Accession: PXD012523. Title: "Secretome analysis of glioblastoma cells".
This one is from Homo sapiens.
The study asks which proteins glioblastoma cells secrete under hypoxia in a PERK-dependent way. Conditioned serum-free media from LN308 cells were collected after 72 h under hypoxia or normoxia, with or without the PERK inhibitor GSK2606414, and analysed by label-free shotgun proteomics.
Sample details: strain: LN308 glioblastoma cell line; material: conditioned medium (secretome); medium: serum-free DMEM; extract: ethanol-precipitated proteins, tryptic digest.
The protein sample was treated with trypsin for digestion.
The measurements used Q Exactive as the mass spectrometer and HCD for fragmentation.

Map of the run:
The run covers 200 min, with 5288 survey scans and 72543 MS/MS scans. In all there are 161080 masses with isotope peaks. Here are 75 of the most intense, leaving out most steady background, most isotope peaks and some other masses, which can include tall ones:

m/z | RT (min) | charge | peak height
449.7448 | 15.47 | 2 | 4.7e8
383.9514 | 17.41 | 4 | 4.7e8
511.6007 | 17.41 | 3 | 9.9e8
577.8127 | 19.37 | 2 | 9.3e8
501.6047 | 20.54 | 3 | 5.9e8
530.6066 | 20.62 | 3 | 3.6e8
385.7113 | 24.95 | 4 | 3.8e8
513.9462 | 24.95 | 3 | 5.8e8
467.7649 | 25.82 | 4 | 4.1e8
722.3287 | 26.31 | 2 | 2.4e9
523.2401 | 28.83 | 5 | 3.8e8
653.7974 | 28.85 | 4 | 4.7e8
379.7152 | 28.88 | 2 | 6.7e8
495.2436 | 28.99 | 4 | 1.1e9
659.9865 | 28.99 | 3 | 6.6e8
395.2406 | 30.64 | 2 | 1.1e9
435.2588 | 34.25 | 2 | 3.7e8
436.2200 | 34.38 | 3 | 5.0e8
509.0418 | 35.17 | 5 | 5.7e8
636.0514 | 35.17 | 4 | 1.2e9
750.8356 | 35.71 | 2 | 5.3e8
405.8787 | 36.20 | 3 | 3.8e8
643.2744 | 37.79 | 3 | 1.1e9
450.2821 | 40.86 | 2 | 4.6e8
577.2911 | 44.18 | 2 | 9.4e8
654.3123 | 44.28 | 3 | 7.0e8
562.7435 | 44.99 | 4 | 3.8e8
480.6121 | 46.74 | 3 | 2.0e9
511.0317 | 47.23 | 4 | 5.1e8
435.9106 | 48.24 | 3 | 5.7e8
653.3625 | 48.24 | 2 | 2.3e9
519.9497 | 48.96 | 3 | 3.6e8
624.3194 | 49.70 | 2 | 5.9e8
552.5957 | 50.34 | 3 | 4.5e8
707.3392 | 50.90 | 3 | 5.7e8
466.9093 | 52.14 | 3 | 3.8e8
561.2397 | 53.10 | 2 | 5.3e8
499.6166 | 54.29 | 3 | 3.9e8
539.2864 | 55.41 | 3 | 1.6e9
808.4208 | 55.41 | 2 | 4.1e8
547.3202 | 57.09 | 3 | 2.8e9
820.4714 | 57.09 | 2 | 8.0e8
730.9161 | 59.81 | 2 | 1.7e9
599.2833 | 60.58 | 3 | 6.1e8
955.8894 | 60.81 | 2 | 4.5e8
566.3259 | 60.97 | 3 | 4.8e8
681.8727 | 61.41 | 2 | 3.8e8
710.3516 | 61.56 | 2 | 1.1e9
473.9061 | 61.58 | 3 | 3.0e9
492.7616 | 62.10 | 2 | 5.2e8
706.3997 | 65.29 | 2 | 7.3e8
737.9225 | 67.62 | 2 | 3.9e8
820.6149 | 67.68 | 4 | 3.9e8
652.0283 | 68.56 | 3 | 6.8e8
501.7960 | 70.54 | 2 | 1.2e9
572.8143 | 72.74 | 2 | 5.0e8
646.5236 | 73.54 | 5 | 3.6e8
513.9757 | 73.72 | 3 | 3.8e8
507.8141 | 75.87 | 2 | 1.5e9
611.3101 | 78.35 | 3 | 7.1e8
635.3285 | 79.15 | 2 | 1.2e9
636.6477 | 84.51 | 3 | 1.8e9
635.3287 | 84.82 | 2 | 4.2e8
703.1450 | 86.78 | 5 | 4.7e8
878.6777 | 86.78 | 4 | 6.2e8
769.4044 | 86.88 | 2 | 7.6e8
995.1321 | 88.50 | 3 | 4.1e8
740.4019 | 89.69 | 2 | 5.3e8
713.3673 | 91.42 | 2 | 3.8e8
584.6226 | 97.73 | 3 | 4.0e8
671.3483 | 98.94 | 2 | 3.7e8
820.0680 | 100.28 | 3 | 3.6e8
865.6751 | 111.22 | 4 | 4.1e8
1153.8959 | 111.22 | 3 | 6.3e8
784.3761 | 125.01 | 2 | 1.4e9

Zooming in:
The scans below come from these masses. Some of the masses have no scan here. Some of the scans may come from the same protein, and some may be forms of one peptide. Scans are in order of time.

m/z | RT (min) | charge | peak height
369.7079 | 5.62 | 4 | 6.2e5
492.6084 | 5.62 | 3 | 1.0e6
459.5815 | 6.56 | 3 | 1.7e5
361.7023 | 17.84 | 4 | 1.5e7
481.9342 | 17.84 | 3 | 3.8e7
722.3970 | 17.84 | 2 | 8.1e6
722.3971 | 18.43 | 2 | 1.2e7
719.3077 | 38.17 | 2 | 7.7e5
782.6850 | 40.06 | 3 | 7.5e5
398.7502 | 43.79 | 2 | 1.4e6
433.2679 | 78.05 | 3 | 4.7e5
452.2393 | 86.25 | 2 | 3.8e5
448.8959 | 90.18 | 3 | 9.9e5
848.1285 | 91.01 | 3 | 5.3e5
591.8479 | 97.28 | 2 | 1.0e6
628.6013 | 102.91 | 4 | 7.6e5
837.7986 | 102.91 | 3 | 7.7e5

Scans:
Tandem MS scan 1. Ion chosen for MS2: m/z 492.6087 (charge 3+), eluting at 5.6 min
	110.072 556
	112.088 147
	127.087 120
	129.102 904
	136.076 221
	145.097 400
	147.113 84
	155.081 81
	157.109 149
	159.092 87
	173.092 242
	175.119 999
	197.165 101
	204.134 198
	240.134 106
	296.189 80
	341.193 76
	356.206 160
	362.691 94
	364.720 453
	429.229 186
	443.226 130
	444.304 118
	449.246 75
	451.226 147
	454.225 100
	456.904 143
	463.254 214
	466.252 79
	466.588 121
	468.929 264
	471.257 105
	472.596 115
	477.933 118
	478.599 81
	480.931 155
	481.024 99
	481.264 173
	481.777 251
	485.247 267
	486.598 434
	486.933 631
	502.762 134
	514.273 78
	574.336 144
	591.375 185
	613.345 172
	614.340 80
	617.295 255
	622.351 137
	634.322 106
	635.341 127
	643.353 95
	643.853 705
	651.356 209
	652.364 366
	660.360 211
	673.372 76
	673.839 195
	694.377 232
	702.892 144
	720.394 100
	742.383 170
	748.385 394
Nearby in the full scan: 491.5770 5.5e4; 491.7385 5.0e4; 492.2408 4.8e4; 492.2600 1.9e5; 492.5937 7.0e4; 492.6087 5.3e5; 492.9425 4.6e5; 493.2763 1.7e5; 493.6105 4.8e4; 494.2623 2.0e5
Candidates:
* ATGQRPHHFLRR | firm, 99%
Protein: Tryptophan--tRNA ligase, cytoplasmic (WARS1, P23381)
Annotated peaks: y1 = 175.119; y3 = 444.304; y4 = 591.375; y4 2+ = 296.189; y5 2+ = 364.720; y7 2+ = 481.777; y10 2+ = 652.364; y11 2+ = 702.892; y11 3+ = 468.929; b2 = 173.092; b5 = 514.273; b7 = 748.385; b8 2+ = 443.226; b11 2+ = 651.356; y1-H2O = 157.109; y5-NH3 2+ = 356.206; y10-NH3 2+ = 643.853; y11-NH3 2+ = 694.377; b2-H2O = 155.081; a2 = 145.097; a7 = 720.394; p-H2O 3+ = 486.598; p-NH3 3+ = 486.933; Imm-H = 110.072; Imm-R-NH3 = 112.088
Probably co-isolated: KINDYVEKGSHGK [z=3] - y1 = 147.113; y2 = 204.134; y3 = 341.193; b4 = 471.257; y5 = 485.247; y6 = 613.345; b5 = 634.322; y7 = 742.383

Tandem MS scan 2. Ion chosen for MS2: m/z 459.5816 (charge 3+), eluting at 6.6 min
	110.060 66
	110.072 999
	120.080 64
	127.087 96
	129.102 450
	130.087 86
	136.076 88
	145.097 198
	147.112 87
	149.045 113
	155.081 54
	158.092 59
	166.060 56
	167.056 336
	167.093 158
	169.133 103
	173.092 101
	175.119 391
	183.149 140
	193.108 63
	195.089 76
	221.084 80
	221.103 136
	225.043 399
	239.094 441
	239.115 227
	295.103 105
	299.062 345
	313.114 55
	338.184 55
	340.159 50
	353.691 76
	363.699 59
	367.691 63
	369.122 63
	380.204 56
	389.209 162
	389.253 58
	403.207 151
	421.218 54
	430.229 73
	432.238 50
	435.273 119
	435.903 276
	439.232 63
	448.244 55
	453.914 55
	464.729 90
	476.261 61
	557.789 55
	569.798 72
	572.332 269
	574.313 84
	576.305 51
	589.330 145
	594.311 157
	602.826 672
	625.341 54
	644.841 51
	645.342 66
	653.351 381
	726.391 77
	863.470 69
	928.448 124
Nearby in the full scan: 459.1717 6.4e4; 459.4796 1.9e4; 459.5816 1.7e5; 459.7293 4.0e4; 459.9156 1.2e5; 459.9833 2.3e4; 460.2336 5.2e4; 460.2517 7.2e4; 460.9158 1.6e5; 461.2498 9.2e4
Against scan 1, the neutral mass is about 99.08 Da lighter. Shared peaks include scan 1's b2 and y1. Moved by the same mass, divided by the ion's charge: scan 1's y7 2+ to 432.238 (y6 2+ here), y10 2+ to 602.826 (y9 2+ here), y11 2+ to 653.351 (y10 2+ here), y11 3+ to 435.903 (y10 3+ here).
Candidates:
* ATGQRPH[+57.0215]HFLR | fair, 75%
Protein: Tryptophan--tRNA ligase, cytoplasmic (WARS1, P23381), if the peptide is right
Annotated peaks: y1 = 175.119; y3 = 435.273; y4 = 572.332; y6 = 863.470; y6 2+ = 432.238; y8 2+ = 574.313; y9 2+ = 602.826; y10 2+ = 653.351; y10 3+ = 435.903; b2 = 173.092; b7 2+ = 403.207; y1-NH3 = 158.092; y10-NH3 2+ = 644.841; b2-H2O = 155.081; b4-H2O = 340.159; a2 = 145.097; internal-RPH[+57.0215] = 448.244; Imm-H = 110.072; Imm-F = 120.080; y10-NH3 2+ M+1 = 645.342

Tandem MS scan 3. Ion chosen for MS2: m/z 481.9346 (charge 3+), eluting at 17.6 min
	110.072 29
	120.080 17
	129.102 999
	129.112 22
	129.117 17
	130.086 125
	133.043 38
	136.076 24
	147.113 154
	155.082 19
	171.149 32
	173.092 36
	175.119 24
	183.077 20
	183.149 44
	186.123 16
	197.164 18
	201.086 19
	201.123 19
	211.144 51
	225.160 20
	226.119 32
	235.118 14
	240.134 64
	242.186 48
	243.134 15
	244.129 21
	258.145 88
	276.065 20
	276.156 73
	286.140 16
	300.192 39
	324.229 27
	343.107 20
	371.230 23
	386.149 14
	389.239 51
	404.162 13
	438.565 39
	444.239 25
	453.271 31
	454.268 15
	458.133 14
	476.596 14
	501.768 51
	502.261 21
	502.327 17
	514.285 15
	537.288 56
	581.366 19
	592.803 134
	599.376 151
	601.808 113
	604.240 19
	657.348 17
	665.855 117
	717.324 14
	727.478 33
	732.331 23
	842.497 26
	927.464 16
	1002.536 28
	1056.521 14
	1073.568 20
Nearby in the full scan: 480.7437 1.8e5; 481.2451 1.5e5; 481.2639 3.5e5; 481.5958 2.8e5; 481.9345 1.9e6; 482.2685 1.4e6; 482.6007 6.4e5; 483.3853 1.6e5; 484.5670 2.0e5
Candidates:
* LEKLGC[+57.0215]EPKLEK | good, 90%
Annotated peaks: y1 = 147.113; y2 = 276.156; y3 = 389.239; y9 = 1073.568; y9 2+ = 537.288; y11 2+ = 665.855; y11 3+ = 444.239; b2 = 243.134; b3 = 371.230; b8 = 927.464; y1-H2O = 129.102; y1-NH3 = 130.086; y2-H2O = 258.145; y11-NH3 2+ = 657.348; Imm-C(cam) = 133.043

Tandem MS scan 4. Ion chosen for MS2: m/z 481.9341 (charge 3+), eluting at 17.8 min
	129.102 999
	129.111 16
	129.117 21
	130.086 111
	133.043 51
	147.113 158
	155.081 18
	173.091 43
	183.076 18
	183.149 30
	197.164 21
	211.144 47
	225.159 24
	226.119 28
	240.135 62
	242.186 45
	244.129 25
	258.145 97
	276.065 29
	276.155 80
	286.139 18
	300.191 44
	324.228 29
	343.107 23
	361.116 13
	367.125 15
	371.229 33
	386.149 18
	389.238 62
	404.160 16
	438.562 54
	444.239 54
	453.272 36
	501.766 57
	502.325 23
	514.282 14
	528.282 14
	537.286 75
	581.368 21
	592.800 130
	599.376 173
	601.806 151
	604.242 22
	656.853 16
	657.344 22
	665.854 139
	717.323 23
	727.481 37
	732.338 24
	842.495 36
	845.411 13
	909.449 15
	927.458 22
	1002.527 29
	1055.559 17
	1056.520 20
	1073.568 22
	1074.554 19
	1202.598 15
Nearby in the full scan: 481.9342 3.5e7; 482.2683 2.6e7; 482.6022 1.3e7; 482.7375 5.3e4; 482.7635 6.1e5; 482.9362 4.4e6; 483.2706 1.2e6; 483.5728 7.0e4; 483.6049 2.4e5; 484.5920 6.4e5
Same precursor as scan 3 and at about the same time. Recurring here: that scan's b8, y1, y2, y3, y9, y9 2+, y11 2+ and y11 3+.
Candidates:
* LEKLGC[+57.0215]EPKLEK | good, 90%
Annotated peaks: y1 = 147.113; y2 = 276.155; y3 = 389.238; y9 = 1073.568; y9 2+ = 537.286; y11 2+ = 665.854; y11 3+ = 444.239; b3 = 371.229; b8 = 927.458; b9 = 1055.559; b9 2+ = 528.282; y1-H2O = 129.102; y1-NH3 = 130.086; y2-H2O = 258.145; y11-H2O 2+ = 656.853; y11-NH3 2+ = 657.344; b8-H2O = 909.449; Imm-C(cam) = 133.043

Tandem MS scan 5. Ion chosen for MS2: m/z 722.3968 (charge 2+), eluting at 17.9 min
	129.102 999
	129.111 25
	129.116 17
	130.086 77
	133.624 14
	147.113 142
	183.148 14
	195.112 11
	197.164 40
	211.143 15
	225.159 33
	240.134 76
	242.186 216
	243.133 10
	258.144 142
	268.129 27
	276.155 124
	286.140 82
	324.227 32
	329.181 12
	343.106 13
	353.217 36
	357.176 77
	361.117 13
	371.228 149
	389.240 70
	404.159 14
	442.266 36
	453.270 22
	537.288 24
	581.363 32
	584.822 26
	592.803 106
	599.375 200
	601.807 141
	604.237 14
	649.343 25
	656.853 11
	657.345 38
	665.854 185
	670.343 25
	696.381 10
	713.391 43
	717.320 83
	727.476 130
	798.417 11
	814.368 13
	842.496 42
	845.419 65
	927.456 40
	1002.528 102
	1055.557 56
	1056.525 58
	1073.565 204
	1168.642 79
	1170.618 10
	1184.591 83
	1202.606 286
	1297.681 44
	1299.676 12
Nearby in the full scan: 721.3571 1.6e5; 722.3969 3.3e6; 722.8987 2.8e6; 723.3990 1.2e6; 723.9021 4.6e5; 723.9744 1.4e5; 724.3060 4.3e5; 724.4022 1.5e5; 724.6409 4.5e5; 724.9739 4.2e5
Same neutral mass as scan 4, in a different charge state and at about the same time. Recurring here: that scan's b8, b9, y1, y2, y3, y9, y9 2+ and y11 2+.
Candidates:
* LEKLGC[+57.0215]EPKLEK | good, 90%
Annotated peaks: y1 = 147.113; y2 = 276.155; y3 = 389.240; y9 = 1073.565; y9 2+ = 537.288; y11 2+ = 665.854; b2 = 243.133; b3 = 371.228; b8 = 927.456; b9 = 1055.557; b10 = 1168.642; b10 2+ = 584.822; b11 = 1297.681; b11 2+ = 649.343; y1-H2O = 129.102; y1-NH3 = 130.086; y2-H2O = 258.144; y11-H2O 2+ = 656.853; y11-NH3 2+ = 657.345; b3-H2O = 353.217; p-H2O 2+ = 713.391

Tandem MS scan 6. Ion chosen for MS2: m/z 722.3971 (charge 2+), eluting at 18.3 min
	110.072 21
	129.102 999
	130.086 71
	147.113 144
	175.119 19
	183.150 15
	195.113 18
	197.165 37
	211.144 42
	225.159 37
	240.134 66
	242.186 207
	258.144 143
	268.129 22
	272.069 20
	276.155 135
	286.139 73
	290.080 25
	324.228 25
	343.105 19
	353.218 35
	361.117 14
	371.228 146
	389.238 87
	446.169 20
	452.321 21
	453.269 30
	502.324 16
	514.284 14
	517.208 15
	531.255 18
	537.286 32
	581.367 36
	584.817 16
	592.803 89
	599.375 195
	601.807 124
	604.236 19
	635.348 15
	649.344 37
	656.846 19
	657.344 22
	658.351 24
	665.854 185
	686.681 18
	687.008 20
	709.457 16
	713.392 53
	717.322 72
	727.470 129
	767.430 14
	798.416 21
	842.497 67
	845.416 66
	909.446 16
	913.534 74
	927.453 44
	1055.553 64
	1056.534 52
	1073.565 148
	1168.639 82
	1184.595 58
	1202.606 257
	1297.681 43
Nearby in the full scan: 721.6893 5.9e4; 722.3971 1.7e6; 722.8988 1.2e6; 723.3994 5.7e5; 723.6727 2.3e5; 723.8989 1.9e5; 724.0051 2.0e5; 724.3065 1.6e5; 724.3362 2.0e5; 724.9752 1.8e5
Candidates: no peptide assigned

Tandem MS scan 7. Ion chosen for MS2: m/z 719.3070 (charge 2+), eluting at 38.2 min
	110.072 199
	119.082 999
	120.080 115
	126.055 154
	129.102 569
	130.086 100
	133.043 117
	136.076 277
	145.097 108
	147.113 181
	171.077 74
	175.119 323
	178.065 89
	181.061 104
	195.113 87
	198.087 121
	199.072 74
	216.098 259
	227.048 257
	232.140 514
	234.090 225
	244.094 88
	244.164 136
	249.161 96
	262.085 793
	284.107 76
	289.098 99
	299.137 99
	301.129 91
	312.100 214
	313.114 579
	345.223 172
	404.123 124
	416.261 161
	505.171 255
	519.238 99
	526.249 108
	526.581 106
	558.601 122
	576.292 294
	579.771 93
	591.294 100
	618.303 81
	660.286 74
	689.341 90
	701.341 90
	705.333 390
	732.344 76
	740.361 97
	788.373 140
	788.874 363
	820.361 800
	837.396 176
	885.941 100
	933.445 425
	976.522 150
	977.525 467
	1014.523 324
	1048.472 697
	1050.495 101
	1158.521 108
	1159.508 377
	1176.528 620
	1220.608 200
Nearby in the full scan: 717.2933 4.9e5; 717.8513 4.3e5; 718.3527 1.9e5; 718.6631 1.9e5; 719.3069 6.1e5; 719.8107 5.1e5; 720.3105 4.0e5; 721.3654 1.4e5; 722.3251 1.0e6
Candidates:
* TC[+57.0215]QDIDEC[+57.0215]ALGR | firm, 99%
Protein: Hemicentin-1 (HMCN1, Q96RW7)
Annotated peaks: y1 = 175.119; y2 = 232.140; y3 = 345.223; y4 = 416.261; y5 = 576.292; y6 = 705.333; y7 = 820.361; y8 = 933.445; y9 = 1048.472; y10 = 1176.528; b2 = 262.085; b4 = 505.171; y10-H2O = 1158.521; y10-NH3 = 1159.508; a2 = 234.090; internal-QD-CO = 216.098; internal-QD = 244.094; internal-C[+57.0215]Q = 289.098; internal-C[+57.0215]QD = 404.123; Imm-C(cam) = 133.043

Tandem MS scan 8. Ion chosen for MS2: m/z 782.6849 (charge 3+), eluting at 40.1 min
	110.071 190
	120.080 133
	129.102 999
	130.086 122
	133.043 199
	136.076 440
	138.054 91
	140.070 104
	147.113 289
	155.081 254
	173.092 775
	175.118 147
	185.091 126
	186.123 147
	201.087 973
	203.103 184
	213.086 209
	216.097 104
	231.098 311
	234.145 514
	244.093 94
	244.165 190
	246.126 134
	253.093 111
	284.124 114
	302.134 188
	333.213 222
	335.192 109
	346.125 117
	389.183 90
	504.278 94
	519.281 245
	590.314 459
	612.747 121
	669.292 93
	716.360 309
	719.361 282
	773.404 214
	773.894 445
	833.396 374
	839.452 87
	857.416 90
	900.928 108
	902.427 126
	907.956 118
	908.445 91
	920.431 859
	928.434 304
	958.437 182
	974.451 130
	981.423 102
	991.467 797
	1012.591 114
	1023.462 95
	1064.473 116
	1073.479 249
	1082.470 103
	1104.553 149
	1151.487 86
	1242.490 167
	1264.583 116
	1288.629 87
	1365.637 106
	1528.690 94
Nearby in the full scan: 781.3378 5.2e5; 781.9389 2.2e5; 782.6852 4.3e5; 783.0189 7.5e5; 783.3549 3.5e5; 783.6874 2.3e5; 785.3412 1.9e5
Candidates:
* AETEDSGKYTC[+57.0215]IASNEAGEVSK | firm, 99%
Protein: Hemicentin-1 (HMCN1, Q96RW7)
Annotated peaks: y1 = 147.113; y2 = 234.145; y3 = 333.213; y5 = 519.281; y6 = 590.314; y7 = 719.361; y8 = 833.396; y9 = 920.431; y10 = 991.467; y11 = 1104.553; y12 = 1264.583; y13 = 1365.637; y14 = 1528.690; y16 2+ = 857.416; y17 2+ = 900.928; y18 2+ = 958.437; y20 2+ = 1073.479; b2 = 201.087; b3 = 302.134; b9 = 981.423; b10 = 1082.470; b11 = 1242.490; y1-H2O = 129.102; y1-NH3 = 130.086; y9-H2O = 902.427; y10-NH3 = 974.451; b3-H2O = 284.124; b11-H2O 2+ = 612.747; b12-H2O 2+ = 669.292; a2 = 173.092; internal-GK = 186.123; internal-ET-CO = 203.103; internal-ET-H2O = 213.086; internal-NE-CO = 216.097; internal-ET = 231.098; internal-NE = 244.093; internal-TED = 346.125; Imm-C(cam) = 133.043; Imm-Y = 136.076

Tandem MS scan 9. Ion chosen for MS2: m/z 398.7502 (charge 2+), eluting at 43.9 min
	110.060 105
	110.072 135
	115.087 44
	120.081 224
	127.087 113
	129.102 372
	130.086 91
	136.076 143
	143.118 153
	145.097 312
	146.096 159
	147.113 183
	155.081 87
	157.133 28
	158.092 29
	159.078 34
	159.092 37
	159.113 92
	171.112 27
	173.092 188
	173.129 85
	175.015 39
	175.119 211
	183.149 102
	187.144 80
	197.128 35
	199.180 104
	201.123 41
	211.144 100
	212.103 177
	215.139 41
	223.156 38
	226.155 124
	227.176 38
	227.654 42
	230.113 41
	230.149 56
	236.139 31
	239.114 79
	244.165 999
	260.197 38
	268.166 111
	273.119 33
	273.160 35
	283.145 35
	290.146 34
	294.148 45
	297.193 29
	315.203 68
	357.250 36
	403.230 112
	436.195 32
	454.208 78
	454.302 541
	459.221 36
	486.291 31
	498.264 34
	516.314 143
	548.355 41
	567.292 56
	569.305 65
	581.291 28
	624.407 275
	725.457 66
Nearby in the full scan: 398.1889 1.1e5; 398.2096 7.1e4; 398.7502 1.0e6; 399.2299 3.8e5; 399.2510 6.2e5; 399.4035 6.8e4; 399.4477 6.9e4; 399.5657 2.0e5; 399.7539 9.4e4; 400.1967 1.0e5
Candidates:
* ATGIPLPK | firm, 99%
Protein: Hemicentin-1 (HMCN1, Q96RW7)
Annotated peaks: y1 = 147.113; y2 = 244.165; y3 = 357.250; y4 = 454.302; y4 2+ = 227.654; y6 = 624.407; y7 = 725.457; b2 = 173.092; b3 = 230.113; y1-H2O = 129.102; y1-NH3 = 130.086; y2-H2O = 226.155; b2-H2O = 155.081; b3-H2O = 212.103; a2 = 145.097; internal-GI-CO = 143.118; internal-TG = 159.078; internal-GI = 171.112; internal-IP-CO = 183.149; internal-IP = 211.144; internal-GIP = 268.166

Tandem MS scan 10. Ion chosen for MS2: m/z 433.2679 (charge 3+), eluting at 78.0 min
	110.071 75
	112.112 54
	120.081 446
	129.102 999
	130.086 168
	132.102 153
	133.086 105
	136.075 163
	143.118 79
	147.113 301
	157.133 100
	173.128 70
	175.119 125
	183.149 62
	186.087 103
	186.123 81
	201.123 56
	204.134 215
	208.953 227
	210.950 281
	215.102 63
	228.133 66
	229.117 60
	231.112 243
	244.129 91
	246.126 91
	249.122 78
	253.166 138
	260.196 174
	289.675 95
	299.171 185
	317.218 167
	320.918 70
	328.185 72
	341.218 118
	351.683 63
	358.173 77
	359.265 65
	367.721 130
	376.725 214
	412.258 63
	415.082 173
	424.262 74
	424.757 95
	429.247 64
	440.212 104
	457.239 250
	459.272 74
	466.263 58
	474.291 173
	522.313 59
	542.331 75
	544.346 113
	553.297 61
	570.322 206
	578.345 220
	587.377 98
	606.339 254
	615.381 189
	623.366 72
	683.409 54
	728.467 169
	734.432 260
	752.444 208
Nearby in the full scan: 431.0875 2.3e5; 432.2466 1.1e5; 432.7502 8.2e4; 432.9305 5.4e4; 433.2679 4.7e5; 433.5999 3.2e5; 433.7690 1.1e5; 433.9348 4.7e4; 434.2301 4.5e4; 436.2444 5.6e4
Candidates:
* KDNVLLANLLGK | firm, 99%
Protein: Hemicentin-1 (HMCN1, Q96RW7)
Annotated peaks: y1 = 147.113; y2 = 204.134; y3 = 317.218; y5 = 544.346; y6 = 615.381; y7 = 728.467; b2 = 244.129; b3 = 358.173; b4 = 457.239; b5 = 570.322; b6 = 683.409; y1-H2O = 129.102; y1-NH3 = 130.086; y2-H2O = 186.123; b4-NH3 = 440.212; b5-NH3 = 553.297; a4 = 429.247; a5 = 542.331; internal-LAN = 299.171; internal-NLL = 341.218; internal-LLAN = 412.258

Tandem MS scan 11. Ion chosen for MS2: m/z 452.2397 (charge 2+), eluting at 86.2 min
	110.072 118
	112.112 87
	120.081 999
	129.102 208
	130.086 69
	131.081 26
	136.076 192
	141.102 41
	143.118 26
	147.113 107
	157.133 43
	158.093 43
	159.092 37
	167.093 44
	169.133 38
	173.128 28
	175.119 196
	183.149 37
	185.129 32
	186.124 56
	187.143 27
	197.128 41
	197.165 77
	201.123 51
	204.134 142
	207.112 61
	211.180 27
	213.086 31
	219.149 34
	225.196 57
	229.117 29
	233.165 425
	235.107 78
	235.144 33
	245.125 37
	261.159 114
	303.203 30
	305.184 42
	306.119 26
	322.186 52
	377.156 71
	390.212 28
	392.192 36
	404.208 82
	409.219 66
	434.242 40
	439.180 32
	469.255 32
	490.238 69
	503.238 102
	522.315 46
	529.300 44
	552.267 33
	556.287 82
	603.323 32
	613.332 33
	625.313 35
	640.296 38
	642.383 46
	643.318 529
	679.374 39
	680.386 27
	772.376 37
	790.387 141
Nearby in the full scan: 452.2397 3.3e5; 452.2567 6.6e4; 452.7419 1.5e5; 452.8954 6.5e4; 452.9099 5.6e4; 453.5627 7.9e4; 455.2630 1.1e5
Candidates:
* LFSFFSR | good, 85%
Protein: RILP-like protein 1 (RILPL1, Q5EBL4)
Annotated peaks: y1 = 175.119; y3 = 409.219; y4 = 556.287; y5 = 643.318; y6 = 790.387; b2 = 261.159; y1-NH3 = 158.093; y2-NH3 = 245.125; y3-NH3 = 392.192; y5-H2O = 625.313; y6-H2O = 772.376; a2 = 233.165; internal-FS-CO = 207.112; internal-FS = 235.107; Imm-F = 120.081

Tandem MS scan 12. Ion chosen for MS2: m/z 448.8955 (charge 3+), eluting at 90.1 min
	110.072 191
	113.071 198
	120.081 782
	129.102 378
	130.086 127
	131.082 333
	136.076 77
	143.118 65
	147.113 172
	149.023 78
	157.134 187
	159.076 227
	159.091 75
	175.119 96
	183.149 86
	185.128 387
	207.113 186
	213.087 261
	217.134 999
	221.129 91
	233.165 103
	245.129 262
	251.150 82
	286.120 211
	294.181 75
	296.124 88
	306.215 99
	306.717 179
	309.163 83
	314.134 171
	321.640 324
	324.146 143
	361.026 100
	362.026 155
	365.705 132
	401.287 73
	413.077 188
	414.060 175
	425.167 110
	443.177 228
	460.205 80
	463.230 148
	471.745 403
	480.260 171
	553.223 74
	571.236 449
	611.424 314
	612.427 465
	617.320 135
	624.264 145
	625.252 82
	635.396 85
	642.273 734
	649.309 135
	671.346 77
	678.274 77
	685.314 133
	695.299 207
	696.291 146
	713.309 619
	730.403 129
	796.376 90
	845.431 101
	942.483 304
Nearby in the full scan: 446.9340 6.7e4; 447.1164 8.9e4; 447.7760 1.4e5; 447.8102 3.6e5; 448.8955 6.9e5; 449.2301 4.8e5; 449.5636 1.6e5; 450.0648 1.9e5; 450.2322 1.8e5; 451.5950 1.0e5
Candidates:
* GTPFPDIHWFK | firm, 99%
Protein: Hemicentin-1 (HMCN1, Q96RW7)
Annotated peaks: y1 = 147.113; y2 = 294.181; y3 = 480.260; y4 = 617.320; y4 2+ = 309.163; y5 = 730.403; y5 2+ = 365.705; y6 = 845.431; y7 = 942.483; y7 2+ = 471.745; b2 = 159.076; y1-H2O = 129.102; y1-NH3 = 130.086; y3-NH3 = 463.230; a2 = 131.082; internal-PDIHW = 649.309; internal-PDIHWF = 796.376; Imm-H = 110.072; Imm-F = 120.081; Imm-W = 159.091

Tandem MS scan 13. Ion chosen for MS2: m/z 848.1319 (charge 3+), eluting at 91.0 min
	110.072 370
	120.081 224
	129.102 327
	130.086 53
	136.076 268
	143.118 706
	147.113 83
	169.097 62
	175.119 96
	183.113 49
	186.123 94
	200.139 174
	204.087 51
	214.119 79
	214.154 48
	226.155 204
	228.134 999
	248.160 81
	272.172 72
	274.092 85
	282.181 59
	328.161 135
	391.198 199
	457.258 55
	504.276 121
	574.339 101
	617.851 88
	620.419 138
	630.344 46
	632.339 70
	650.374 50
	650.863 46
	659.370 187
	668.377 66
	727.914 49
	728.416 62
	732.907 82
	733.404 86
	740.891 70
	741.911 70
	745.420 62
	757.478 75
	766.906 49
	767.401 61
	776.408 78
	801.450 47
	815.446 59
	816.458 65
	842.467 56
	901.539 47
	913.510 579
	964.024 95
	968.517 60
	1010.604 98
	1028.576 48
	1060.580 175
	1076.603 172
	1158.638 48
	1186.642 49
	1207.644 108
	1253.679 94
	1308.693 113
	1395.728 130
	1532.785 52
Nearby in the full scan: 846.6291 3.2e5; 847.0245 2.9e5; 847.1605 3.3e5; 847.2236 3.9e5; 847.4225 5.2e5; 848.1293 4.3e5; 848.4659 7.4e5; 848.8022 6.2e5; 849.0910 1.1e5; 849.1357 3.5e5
Candidates:
* [+57.0215]-IGYPKPALLHSTFFPALQGAQTK | fair, 80%
Protein: Tryptophan--tRNA ligase, cytoplasmic (WARS1, P23381), if the peptide is right
Annotated peaks: y1 = 147.113; y2 = 248.160; y5 = 504.276; y6 = 632.339; y7 = 745.420; y8 = 816.458; y9 = 913.510; y9 2+ = 457.258; y10 = 1060.580; y11 = 1207.644; y12 = 1308.693; y13 = 1395.728; y14 = 1532.785; y18 2+ = 964.024; y20 2+ = 1076.603; y22 2+ = 1186.642; b2 = 228.134; b3 = 391.198; b9 = 1010.604; b10 2+ = 574.339; b11 2+ = 617.851; b12 2+ = 668.377; b13 2+ = 741.911; b14 2+ = 815.446; y1-H2O = 129.102; y1-NH3 = 130.086; b12-H2O 2+ = 659.370; b13-H2O 2+ = 732.907; a1 = 143.118; a2 = 200.139; internal-PA = 169.097; internal-PK = 226.155; internal-PAL = 282.181; Imm-H = 110.072; Imm-F = 120.081; Imm-Y = 136.076; b13-H2O 2+ M+1 = 733.404

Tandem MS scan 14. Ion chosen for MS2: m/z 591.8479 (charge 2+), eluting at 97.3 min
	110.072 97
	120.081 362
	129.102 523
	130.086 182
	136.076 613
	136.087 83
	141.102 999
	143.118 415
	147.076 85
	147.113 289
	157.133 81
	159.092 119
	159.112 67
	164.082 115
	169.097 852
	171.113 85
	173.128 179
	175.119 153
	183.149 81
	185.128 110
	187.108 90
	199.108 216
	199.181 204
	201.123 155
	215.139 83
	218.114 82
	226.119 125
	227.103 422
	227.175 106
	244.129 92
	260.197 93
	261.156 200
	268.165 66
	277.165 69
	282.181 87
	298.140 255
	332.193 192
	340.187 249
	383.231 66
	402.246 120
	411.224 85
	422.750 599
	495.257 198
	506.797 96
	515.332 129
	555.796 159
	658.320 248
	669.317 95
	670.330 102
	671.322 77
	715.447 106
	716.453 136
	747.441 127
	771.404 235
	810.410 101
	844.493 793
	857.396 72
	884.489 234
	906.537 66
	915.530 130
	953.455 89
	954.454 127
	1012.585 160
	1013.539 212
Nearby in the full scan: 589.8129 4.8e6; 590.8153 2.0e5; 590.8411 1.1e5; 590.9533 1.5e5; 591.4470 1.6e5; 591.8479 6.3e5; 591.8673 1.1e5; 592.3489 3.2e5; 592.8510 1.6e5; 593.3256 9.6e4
Candidates:
* GIPAPSLTWLK | firm, 99%
Protein: Hemicentin-1 (HMCN1, Q96RW7)
Annotated peaks: y1 = 147.113; y2 = 260.197; y6 = 747.441; y7 = 844.493; y7 2+ = 422.750; y8 = 915.530; y9 = 1012.585; y9 2+ = 506.797; b2 = 171.113; b3 = 268.165; y1-H2O = 129.102; y1-NH3 = 130.086; a2 = 143.118; internal-IPA = 282.181; Imm-W = 159.092

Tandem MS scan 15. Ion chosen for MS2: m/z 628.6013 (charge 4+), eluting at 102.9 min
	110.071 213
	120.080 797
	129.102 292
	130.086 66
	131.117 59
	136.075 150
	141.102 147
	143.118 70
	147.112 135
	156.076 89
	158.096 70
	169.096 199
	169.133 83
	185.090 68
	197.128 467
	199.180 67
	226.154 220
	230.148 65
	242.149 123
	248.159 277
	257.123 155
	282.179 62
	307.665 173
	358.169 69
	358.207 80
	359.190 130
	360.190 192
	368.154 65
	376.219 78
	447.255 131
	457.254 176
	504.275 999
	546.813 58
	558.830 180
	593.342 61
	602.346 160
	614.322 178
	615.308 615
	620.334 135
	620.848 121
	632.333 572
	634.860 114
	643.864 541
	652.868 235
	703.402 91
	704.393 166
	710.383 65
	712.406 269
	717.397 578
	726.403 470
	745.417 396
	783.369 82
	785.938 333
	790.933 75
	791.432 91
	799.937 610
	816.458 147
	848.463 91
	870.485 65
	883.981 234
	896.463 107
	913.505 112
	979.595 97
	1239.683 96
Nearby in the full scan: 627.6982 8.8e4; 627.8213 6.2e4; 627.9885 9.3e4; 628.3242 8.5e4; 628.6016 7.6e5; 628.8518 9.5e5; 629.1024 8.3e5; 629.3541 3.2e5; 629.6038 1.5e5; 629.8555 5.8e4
Candidates:
* [+26.0157]-IGYPKPALLHSTFFPALQGAQTK | good, 85%
Protein: Tryptophan--tRNA ligase, cytoplasmic (WARS1, P23381)
Annotated peaks: y1 = 147.112; y2 = 248.159; y3 = 376.219; y4 = 447.255; y5 = 504.275; y6 = 632.333; y7 = 745.417; y8 = 816.458; y9 = 913.505; y9 2+ = 457.254; y22 3+ = 791.432; b2 = 197.128; b3 = 360.190; b9 = 979.595; b10 2+ = 558.830; b11 2+ = 602.346; b12 2+ = 652.868; b13 2+ = 726.403; b14 2+ = 799.937; b15 2+ = 848.463; b16 2+ = 883.981; y1-H2O = 129.102; y1-NH3 = 130.086; y2-H2O = 230.148; y3-H2O = 358.207; y3-NH3 = 359.190; y6-H2O = 614.322; y6-NH3 = 615.308; y6-H2O 2+ = 307.665; b11-H2O 2+ = 593.342; b12-H2O 2+ = 643.864; b13-H2O 2+ = 717.397; b14-H2O 2+ = 790.933; a2 = 169.133; internal-PA-CO = 141.102; internal-PA = 169.096; internal-PK = 226.154; internal-LQ = 242.149; internal-QGA = 257.123; internal-PAL = 282.179; internal-GAQT = 358.169; Imm-H = 110.071; Imm-F = 120.080; Imm-Y = 136.075

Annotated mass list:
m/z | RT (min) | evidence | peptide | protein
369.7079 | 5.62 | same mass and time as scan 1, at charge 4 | ATGQRPHHFLRR | WARS1
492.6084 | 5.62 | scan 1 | ATGQRPHHFLRR | WARS1
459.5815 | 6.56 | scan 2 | ATGQRPH[+57.0215]HFLR (uncertain) | WARS1, if the peptide is right
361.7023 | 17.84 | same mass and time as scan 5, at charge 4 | LEKLGC[+57.0215]EPKLEK | -
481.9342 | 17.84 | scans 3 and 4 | LEKLGC[+57.0215]EPKLEK | -
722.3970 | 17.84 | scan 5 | LEKLGC[+57.0215]EPKLEK | -
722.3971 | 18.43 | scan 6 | no label | -
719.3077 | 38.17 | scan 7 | TC[+57.0215]QDIDEC[+57.0215]ALGR | HMCN1
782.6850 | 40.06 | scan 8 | AETEDSGKYTC[+57.0215]IASNEAGEVSK | HMCN1
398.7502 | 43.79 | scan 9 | ATGIPLPK | HMCN1
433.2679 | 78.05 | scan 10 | KDNVLLANLLGK | HMCN1
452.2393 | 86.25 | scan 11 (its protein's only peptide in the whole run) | LFSFFSR | RILPL1 (rests on one peptide)
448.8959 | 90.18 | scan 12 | GTPFPDIHWFK | HMCN1
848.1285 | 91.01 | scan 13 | [+57.0215]-IGYPKPALLHSTFFPALQGAQTK (uncertain) | WARS1, if the peptide is right
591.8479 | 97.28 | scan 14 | GIPAPSLTWLK | HMCN1
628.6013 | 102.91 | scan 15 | [+26.0157]-IGYPKPALLHSTFFPALQGAQTK | WARS1
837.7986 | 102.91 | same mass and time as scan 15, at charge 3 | [+26.0157]-IGYPKPALLHSTFFPALQGAQTK | WARS1

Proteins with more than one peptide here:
- Scans 1 and 15: 2 peptides of Tryptophan--tRNA ligase, cytoplasmic (WARS1, P23381). These scans cover residues 123-134 and 327-349 of its 471 residues. Scans 2 and 13 may belong here too.
- Scans 7, 8, 9, 10, 12 and 14: 6 peptides of Hemicentin-1 (HMCN1, Q96RW7). These scans cover residues 1479-1489, 2037-2047, 3496-3517, 4204-4215, 4283-4290 and 5144-5155 of its 5635 residues.